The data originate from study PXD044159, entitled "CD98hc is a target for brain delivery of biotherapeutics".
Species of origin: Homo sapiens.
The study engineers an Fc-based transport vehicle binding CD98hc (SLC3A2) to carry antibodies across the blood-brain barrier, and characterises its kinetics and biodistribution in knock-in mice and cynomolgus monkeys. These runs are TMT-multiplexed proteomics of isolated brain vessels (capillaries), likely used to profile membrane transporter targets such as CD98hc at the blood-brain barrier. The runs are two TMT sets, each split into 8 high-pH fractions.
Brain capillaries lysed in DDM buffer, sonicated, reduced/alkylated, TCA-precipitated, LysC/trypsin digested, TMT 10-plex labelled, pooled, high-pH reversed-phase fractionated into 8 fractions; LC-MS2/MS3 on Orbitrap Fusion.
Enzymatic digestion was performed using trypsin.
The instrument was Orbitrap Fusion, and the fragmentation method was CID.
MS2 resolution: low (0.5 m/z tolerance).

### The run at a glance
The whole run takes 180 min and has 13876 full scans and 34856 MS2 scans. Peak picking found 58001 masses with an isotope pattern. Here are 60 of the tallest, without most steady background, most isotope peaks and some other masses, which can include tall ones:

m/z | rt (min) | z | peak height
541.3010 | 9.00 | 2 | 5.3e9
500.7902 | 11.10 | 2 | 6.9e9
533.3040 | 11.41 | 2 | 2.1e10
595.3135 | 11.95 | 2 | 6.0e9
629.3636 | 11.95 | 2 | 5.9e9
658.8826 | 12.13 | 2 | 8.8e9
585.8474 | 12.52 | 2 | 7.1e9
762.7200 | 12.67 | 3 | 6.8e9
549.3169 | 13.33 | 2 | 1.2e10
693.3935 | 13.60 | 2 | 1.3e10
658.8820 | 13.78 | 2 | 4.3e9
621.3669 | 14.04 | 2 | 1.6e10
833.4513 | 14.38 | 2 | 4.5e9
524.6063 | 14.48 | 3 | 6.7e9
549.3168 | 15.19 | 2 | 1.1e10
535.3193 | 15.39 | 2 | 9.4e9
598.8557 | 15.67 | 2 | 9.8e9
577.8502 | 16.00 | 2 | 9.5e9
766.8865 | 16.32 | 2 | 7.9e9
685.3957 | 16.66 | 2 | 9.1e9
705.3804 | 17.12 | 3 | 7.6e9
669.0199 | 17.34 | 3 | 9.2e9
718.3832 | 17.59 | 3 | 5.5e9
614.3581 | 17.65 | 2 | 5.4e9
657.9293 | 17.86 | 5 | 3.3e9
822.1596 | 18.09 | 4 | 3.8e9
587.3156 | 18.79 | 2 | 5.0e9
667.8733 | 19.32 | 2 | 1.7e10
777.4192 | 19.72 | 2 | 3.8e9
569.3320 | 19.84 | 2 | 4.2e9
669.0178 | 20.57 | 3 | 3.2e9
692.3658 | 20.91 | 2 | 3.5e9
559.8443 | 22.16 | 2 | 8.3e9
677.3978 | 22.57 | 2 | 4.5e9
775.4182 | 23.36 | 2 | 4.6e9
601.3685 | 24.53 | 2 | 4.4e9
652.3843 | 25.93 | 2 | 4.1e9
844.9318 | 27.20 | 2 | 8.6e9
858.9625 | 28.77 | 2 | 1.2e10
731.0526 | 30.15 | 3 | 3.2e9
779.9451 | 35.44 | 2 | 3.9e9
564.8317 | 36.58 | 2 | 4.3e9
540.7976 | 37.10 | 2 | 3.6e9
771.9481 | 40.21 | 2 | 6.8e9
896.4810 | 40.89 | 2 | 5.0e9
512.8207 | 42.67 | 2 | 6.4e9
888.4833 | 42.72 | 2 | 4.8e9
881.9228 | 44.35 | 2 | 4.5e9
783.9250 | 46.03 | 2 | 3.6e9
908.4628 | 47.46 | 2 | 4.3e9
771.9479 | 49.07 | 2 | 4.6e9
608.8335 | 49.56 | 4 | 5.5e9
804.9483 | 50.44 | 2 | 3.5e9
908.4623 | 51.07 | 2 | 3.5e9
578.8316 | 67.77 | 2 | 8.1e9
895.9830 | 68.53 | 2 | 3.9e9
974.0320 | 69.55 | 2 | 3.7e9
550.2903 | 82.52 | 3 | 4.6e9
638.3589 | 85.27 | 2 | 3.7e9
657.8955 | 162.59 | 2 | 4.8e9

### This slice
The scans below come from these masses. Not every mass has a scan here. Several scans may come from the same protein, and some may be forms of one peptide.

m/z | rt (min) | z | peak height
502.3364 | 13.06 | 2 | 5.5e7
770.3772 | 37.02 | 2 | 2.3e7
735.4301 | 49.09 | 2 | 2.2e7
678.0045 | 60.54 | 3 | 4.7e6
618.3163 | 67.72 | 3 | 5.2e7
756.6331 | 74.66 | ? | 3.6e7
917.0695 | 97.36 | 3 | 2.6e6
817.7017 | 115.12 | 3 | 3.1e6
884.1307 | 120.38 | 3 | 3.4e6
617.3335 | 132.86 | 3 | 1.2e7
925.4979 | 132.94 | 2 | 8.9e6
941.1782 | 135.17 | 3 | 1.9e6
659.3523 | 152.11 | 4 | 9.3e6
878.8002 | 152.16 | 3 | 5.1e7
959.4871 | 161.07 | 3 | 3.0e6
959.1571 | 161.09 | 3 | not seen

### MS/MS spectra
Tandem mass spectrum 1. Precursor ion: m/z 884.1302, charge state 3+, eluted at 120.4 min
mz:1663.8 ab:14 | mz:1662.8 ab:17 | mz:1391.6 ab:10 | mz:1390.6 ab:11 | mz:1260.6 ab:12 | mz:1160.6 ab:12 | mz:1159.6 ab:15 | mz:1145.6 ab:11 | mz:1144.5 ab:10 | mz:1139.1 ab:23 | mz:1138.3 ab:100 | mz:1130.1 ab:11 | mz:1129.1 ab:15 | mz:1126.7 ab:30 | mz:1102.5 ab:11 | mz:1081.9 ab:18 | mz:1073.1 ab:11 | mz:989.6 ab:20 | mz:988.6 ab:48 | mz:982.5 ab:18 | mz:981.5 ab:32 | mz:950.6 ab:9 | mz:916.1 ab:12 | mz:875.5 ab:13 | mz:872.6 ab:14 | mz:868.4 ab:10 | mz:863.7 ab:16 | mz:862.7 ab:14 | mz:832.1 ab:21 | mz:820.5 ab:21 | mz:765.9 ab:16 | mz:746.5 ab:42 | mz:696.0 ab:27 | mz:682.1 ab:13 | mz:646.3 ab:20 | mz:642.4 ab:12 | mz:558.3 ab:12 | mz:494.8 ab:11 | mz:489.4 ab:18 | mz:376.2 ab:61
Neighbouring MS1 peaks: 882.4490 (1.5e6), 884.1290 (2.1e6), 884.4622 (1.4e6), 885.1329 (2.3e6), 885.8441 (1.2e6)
Assigned peaks: 376.2 y1 | 489.4 y2 | 494.8 y7^2 | 558.3 b3 | 646.3 b9^2 | 696.0 b10^2 | 746.5 b11^2 | 765.9 b12-H2O^2 | 820.5 y5 | 832.1 b13^2 | 916.1 b15^2 | 950.6 b16-H2O^2 | 981.5 b7 | 982.5 b7 M+1 | 988.6 y7 | 989.6 y7 M+1 | 1102.5 y8 | 1126.7 b8-H2O | 1129.1 b19-H2O^2 | 1138.3 b19^2 | 1144.5 b8 | 1159.6 y9 | 1160.6 y9 M+1 | 1260.6 y10 | 1390.6 b10 | 1391.6 b10 M+1 | 1662.8 b13 | 1663.8 b13 M+1
Interpretation: (+229.16)-EQAPNLVYM(+15.99)VTGNPASDEIK(+229.16) (high, 99%)

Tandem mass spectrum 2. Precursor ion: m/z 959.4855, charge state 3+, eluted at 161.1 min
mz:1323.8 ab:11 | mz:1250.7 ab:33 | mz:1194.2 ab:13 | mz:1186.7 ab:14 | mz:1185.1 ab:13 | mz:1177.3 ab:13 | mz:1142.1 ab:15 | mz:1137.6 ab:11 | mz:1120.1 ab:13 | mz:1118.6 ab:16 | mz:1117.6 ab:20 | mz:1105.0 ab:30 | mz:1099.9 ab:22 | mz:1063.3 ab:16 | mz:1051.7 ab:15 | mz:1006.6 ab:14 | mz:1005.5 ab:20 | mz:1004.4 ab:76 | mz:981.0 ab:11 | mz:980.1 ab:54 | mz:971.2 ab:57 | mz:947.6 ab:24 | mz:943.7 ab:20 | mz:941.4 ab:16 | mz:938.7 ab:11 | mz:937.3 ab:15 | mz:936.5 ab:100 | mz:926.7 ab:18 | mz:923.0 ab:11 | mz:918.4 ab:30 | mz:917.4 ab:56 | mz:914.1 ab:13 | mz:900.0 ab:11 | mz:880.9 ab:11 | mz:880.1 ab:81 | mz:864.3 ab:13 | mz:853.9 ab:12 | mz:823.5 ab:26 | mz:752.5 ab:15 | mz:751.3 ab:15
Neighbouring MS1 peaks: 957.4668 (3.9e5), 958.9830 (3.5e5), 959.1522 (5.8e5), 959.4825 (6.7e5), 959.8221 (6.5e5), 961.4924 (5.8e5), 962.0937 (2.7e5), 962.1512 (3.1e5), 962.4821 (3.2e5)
Assigned peaks: 823.5 b12^2 | 880.1 b13^2 | 917.4 y6 | 918.4 y6 M+1 | 936.5 b14^2 | 980.1 b15^2 | 1004.4 y7 | 1005.5 y7 M+1 | 1117.6 y8 | 1118.6 y8 M+1 | 1185.1 b19-H2O^2 | 1194.2 b19^2 | 1250.7 b20^2
Interpretation: (+229.16)-FPEDHTAESIC(+57.02)ELLSPTDDLK(+229.16) picked at isotope +1 (fairly high, 90%)

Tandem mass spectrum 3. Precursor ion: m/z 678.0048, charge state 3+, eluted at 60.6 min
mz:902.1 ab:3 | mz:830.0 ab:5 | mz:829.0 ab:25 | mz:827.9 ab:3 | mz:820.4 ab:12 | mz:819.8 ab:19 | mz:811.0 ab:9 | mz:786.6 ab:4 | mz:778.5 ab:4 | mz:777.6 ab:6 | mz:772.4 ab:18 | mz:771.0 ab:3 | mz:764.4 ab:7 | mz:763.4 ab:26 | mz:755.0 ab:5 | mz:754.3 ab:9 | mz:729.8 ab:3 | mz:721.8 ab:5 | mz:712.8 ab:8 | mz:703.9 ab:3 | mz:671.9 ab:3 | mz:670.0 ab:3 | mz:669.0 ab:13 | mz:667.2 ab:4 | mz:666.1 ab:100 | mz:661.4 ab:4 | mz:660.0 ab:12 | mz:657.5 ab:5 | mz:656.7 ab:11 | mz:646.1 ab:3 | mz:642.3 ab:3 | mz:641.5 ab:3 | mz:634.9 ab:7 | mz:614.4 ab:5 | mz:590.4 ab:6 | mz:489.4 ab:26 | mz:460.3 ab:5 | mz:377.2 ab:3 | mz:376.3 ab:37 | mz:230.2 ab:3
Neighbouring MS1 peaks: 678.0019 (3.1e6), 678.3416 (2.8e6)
Assigned peaks: 230.2 b2 | 376.3 y1 | 377.2 y1 M+1 | 489.4 y2 | 590.4 y3 | 634.9 b11^2 | 721.8 b13^2 | 729.8 y10^2 | 763.4 b14-H2O^2 | 772.4 b14^2 | 819.8 b15-H2O^2 | 829.0 b15^2 | 902.1 y14^2
Interpretation: NDGSAERPYFMSSTLK(+229.16) (fairly high, 85%); else other (very low, 15%)

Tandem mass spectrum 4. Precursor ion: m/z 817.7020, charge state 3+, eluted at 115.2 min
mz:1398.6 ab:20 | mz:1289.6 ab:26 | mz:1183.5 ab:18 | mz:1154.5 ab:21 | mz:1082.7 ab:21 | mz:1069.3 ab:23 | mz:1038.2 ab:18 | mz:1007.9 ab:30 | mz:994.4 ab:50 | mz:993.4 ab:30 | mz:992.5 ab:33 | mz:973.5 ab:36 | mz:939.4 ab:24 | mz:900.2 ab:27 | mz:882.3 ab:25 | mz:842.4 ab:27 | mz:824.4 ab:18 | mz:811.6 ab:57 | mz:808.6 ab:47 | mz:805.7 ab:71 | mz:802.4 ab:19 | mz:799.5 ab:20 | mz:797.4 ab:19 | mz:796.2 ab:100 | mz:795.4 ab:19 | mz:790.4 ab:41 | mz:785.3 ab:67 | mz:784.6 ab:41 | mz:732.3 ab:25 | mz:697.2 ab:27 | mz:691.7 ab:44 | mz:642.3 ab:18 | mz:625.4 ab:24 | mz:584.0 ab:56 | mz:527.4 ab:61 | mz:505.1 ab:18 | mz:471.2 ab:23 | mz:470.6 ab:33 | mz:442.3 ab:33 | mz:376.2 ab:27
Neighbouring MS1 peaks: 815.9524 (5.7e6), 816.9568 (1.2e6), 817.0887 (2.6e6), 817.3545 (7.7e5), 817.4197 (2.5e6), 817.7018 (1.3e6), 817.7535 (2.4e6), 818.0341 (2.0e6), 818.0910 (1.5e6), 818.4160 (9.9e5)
Assigned peaks: 527.4 y9^2 | 697.2 y5 | 785.3 b12^2 | 824.4 b5 | 882.3 y7 | 939.4 y8 | 994.4 b7 | 1082.7 b17^2 | 1154.5 b8 | 1398.6 b10
Interpretation: (+229.16)-TYGLC(+57.02)GIC(+57.02)DENGANDFM(+15.99)LR (fairly high, 90%)

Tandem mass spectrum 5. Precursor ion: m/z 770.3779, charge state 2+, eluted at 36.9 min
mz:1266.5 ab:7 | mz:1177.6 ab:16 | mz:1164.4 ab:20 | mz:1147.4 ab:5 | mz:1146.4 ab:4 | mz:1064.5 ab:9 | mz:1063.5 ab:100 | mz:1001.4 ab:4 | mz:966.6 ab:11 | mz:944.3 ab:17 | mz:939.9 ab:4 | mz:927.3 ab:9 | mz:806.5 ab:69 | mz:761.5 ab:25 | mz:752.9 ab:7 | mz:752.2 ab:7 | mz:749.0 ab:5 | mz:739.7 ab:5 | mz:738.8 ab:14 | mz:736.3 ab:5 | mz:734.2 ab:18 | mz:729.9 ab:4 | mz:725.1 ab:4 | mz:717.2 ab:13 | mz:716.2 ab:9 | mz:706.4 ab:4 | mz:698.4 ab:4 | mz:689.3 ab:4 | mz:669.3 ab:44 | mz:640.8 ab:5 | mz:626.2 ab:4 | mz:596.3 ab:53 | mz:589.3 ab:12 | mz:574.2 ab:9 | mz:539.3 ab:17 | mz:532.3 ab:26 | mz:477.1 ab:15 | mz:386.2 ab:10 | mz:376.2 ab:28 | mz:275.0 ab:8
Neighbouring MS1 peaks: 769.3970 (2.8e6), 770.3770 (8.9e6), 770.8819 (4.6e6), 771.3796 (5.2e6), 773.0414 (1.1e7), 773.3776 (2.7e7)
Assigned peaks: 376.2 y1 | 477.1 b4 | 532.3 y7^2 | 539.3 y2 | 574.2 b5 | 589.3 y8^2 | 596.3 y3 | 669.3 y9^2 | 716.2 b6-H2O | 717.2 b6-NH3 | 734.2 b6 | 761.5 parent-H2O^2 | 806.5 y5 | 927.3 b8-NH3 | 944.3 b8 | 966.6 y6 | 1001.4 b9 | 1063.5 y7 | 1064.5 y7 M+1 | 1146.4 b10-H2O | 1147.4 b10-NH3 | 1164.4 b10 | 1177.6 y8
Interpretation: TTC(+57.02)NPC(+57.02)PLGYK(+229.16) (high, 99%)

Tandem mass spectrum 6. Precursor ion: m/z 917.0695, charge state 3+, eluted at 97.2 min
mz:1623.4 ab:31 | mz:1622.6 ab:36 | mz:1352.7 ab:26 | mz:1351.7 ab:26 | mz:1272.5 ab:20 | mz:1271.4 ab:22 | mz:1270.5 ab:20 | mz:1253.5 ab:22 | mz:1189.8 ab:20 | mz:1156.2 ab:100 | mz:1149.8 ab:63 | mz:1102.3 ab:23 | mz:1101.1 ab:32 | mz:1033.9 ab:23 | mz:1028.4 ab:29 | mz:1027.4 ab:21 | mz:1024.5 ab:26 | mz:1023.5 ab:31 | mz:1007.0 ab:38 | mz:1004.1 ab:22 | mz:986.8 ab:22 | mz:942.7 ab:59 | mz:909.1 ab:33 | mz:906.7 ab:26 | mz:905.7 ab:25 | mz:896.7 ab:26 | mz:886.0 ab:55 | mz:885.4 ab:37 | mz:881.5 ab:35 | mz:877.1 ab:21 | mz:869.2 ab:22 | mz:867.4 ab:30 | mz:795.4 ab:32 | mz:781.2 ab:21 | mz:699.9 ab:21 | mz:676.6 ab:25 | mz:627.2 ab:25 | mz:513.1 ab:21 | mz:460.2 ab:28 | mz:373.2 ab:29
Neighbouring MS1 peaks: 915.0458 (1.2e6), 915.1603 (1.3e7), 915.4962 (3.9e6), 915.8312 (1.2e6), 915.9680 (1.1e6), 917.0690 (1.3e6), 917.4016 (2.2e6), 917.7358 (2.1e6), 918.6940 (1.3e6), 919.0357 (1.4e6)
Assigned peaks: 373.2 y3 | 460.2 y4 | 676.6 b10^2 | 699.9 y11^2 | 795.4 b5 | 867.4 y7 | 1023.5 b7 | 1027.4 y8 | 1253.5 y10-NH3 | 1270.5 y10 | 1351.7 b10 | 1352.7 b10 M+1
Interpretation: (+229.16)-AMYSIDINDVQDQC(+57.02)SC(+57.02)C(+57.02)SPTR (fairly high, 90%)

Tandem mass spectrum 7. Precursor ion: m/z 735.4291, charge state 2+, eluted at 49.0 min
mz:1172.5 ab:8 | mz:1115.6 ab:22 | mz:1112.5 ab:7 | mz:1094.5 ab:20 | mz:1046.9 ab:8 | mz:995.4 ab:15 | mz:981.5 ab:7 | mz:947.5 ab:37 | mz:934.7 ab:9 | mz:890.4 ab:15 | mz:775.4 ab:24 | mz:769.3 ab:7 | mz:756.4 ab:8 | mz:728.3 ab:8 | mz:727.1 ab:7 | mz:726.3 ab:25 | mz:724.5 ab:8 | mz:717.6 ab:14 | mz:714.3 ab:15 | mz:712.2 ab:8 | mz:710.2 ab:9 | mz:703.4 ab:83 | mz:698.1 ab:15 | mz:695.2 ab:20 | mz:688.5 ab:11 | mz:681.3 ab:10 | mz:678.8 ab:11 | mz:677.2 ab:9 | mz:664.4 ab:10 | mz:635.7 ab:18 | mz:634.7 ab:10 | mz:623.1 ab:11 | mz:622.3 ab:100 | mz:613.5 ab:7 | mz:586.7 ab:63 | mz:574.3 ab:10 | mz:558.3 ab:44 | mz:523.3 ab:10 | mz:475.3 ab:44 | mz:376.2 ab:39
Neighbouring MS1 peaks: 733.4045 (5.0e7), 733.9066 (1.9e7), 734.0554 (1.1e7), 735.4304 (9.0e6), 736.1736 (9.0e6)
Assigned peaks: 376.2 y1 | 475.3 y2 | 523.3 b6 | 558.3 y9^2 | 574.3 y3 | 586.7 y10^2 | 613.5 y11-H2O^2 | 622.3 y11^2 | 677.2 b8-H2O | 678.8 y12^2 | 688.5 y4 | 695.2 b8 | 726.3 parent-H2O^2 | 775.4 y5 | 890.4 y6 | 947.5 y7 | 995.4 b11 | 1094.5 b12 | 1115.6 y9 | 1172.5 y10
Interpretation: ILAGPAGDSNVVK(+229.16) (high, 99%)

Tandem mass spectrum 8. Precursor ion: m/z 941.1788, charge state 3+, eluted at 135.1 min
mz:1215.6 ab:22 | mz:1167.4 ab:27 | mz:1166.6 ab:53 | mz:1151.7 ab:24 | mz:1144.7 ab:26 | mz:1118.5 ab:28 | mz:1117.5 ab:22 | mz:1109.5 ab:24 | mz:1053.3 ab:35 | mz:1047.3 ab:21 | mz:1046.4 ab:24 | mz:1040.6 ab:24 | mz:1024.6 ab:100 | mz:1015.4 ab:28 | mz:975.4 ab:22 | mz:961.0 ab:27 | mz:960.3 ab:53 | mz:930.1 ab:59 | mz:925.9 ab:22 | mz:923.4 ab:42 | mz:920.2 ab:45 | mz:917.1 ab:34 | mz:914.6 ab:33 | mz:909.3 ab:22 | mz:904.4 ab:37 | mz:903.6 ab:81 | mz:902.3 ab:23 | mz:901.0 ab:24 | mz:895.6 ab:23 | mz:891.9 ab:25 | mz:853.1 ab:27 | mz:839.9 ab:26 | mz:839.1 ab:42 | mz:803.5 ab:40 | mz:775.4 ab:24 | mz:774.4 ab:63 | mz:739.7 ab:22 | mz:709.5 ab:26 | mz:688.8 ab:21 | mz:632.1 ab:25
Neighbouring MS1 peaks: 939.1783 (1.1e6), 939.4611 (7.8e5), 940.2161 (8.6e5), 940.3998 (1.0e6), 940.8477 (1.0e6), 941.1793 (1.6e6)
Assigned peaks: 688.8 b9^2 | 739.7 b10^2 | 774.4 y5 | 775.4 y5 M+1 | 803.5 b11^2 | 839.1 b12^2 | 902.3 y6 | 903.6 b13^2 | 960.3 b14^2 | 1015.4 y7 | 1046.4 y16^2 | 1109.5 b17^2 | 1144.7 y8 or y18-H2O^2 | 1215.6 y9
Interpretation: (+229.16)-ERDVYEELLTQAEIQGNINK(+229.16) picked at isotope +1 (fairly high, 85%); else other (very low, 15%)

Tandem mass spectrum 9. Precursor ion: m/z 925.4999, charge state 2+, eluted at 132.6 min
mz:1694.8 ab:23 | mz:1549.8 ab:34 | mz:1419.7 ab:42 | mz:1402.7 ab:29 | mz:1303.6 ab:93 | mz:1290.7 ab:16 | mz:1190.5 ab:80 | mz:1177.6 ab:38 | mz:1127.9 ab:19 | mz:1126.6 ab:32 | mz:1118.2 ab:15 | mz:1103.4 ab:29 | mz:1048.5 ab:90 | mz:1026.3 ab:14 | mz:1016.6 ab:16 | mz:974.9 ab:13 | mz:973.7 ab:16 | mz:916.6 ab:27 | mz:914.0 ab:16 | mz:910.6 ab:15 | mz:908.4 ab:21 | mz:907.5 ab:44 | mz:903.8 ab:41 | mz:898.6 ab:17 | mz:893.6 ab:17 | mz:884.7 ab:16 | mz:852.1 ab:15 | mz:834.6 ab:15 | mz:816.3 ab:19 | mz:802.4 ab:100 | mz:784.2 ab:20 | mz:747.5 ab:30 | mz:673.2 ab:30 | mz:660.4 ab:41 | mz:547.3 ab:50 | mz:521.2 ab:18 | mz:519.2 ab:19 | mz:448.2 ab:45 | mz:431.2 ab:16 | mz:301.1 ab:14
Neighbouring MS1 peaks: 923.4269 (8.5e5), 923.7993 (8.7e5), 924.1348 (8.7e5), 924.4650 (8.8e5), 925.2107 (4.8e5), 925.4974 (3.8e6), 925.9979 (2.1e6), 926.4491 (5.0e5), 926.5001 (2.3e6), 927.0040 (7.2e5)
Assigned peaks: 301.1 b1 | 431.2 y3 | 448.2 b2 | 519.2 a3 | 547.3 b3 | 660.4 b4 | 673.2 y5 | 747.5 b5 | 802.4 y6 | 834.6 b6 | 916.6 parent-H2O^2 | 1016.6 y8 | 1048.5 b8 | 1103.4 y9 | 1177.6 b9 | 1190.5 y10 | 1290.7 b10 | 1303.6 y11 | 1402.7 y12 | 1419.7 b11 | 1549.8 y13
Interpretation: (+229.16)-AFVLSSVDELEQQR (high, 99%)

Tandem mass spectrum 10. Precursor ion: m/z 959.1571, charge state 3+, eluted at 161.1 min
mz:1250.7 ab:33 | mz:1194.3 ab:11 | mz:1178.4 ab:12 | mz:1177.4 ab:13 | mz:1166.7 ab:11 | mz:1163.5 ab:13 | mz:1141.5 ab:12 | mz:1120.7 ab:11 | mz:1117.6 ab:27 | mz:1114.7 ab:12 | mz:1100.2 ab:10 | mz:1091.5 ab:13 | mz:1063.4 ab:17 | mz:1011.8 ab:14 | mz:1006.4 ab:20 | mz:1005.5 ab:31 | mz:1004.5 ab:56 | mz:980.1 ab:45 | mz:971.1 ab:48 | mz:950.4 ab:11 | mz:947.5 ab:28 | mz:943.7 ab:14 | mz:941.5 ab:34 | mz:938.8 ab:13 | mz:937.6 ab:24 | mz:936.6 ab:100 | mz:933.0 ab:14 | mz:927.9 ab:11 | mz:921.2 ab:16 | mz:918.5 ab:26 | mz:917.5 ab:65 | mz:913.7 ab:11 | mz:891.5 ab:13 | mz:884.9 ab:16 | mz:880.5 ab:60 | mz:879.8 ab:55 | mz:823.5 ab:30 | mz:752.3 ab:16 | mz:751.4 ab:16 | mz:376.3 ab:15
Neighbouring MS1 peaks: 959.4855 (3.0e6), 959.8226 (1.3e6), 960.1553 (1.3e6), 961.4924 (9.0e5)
Assigned peaks: 376.3 y1 | 751.4 y11-H2O^2 | 823.5 b12^2 | 879.8 b13^2 | 917.5 y6 | 918.5 y6 M+1 | 936.6 b14^2 | 971.1 b15-H2O^2 | 980.1 b15^2 | 1004.5 y7 | 1005.5 y7 M+1 | 1117.6 y8 | 1194.3 b19^2
Interpretation: (+229.16)-FPEDHTAESIC(+57.02)ELLSPTDDLK(+229.16) (fairly high, 90%)

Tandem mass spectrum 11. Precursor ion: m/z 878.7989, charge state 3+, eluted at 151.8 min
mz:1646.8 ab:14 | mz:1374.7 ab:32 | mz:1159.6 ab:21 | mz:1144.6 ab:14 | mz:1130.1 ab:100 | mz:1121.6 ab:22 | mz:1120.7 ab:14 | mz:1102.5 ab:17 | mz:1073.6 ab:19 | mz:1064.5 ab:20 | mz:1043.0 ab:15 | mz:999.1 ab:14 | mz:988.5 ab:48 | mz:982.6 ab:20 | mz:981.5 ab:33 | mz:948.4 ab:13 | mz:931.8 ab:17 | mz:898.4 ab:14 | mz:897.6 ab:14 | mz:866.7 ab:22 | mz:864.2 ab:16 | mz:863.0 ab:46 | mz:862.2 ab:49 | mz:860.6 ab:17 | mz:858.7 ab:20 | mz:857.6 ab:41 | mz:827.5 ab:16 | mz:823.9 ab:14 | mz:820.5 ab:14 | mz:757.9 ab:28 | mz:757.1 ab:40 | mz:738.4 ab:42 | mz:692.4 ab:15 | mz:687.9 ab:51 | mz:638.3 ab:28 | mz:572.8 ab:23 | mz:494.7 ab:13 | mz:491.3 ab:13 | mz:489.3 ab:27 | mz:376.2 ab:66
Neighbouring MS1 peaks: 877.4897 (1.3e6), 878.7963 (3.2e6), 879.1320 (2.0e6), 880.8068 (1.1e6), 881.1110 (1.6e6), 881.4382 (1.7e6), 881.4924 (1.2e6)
Against scan 1, the neutral mass is about 15.99 Da lighter. Recurring here: that scan's b8, y1, y2, y5, y7, y7^2, y8 and y9. Moved by the same mass, divided by the ion's charge: that scan's b10 to 1374.7, b10^2 to 687.9, b11^2 to 738.4, b13 to 1646.8, b13^2 to 823.9.
Assigned peaks: 376.2 y1 | 489.3 y2 | 491.3 b7^2 | 494.7 y7^2 | 572.8 b8^2 | 638.3 b4-NH3 or b9^2 | 687.9 b10^2 | 738.4 b11^2 | 820.5 y5 | 823.9 b13^2 | 827.5 y13^2 | 981.5 b7 | 982.6 b7 M+1 | 988.5 y7 | 1064.5 b18-H2O^2 | 1073.6 b18^2 | 1102.5 y8 | 1130.1 b19^2 | 1144.6 b8 | 1159.6 y9 | 1374.7 b10 | 1646.8 b13
Interpretation: (+229.16)-EQAPNLVYMVTGNPASDEIK(+229.16) (fairly high, 90%)

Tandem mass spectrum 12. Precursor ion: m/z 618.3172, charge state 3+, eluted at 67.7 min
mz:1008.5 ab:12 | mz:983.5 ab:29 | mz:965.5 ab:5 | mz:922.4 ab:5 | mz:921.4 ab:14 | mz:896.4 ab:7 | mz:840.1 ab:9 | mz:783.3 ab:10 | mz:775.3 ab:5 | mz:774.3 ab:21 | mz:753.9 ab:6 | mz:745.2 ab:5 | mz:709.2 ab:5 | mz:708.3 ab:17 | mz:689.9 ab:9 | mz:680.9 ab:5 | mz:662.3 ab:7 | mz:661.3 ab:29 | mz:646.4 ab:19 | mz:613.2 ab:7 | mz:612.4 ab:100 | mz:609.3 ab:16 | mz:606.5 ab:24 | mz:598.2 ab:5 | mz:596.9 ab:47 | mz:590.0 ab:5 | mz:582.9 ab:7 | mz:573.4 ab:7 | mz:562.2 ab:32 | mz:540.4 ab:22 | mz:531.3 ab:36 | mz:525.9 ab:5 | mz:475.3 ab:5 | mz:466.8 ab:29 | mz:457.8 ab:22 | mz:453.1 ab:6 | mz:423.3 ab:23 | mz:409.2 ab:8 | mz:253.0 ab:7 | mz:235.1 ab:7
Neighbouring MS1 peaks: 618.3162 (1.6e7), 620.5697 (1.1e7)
Assigned peaks: 423.3 b5^2 | 457.8 b6-H2O^2 | 466.8 b6^2 | 475.3 y4 | 531.3 b7-H2O^2 | 540.4 b7^2 | 562.2 y5 | 573.4 y10^2 | 596.9 b8^2 | 612.4 parent-H2O^3 | 646.4 b9^2 | 661.3 y6 | 662.3 y6 M+1 | 680.9 b10-H2O^2 | 689.9 b10^2 | 708.3 b4 | 709.2 b4 M+1 | 753.9 b11^2 | 774.3 y7 | 775.3 y7 M+1 | 840.1 b13^2 | 921.4 y8 | 922.4 y8 M+1 | 1008.5 y9
Interpretation: (+229.16)-YLSDHSFLVSQGDR (high, 99%)

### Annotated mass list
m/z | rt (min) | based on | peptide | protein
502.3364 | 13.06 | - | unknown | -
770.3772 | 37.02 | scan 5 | TTC(+57.02)NPC(+57.02)PLGYK(+229.16) | VWF
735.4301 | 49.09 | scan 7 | ILAGPAGDSNVVK(+229.16) | VWF
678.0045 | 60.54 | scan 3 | NDGSAERPYFMSSTLK(+229.16) | SLC44A2
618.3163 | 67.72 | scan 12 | (+229.16)-YLSDHSFLVSQGDR | VWF
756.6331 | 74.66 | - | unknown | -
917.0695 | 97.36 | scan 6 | (+229.16)-AMYSIDINDVQDQC(+57.02)SC(+57.02)C(+57.02)SPTR | VWF
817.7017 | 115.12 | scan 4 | (+229.16)-TYGLC(+57.02)GIC(+57.02)DENGANDFM(+15.99)LR | VWF
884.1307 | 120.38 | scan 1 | (+229.16)-EQAPNLVYM(+15.99)VTGNPASDEIK(+229.16) | VWF
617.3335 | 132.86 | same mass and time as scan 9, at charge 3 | (+229.16)-AFVLSSVDELEQQR | VWF
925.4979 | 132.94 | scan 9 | (+229.16)-AFVLSSVDELEQQR | VWF
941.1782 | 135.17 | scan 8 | (+229.16)-ERDVYEELLTQAEIQGNINK(+229.16) picked at isotope +1 | IQGAP1
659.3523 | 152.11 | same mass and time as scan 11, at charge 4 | (+229.16)-EQAPNLVYMVTGNPASDEIK(+229.16) | VWF
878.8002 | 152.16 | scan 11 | (+229.16)-EQAPNLVYMVTGNPASDEIK(+229.16) | VWF
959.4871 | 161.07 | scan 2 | (+229.16)-FPEDHTAESIC(+57.02)ELLSPTDDLK(+229.16) picked at isotope +1 | RECK
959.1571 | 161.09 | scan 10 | (+229.16)-FPEDHTAESIC(+57.02)ELLSPTDDLK(+229.16) | RECK

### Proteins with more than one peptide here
- Scans 1, 4, 5, 6, 7, 9, 11 and 12: 7 peptides of von Willebrand factor (VWF, P04275). These scans cover residues 1437-1450, 1584-1617, 1838-1850, 2081-2099, 2622-2632 and 2758-2778 of its 2813 residues.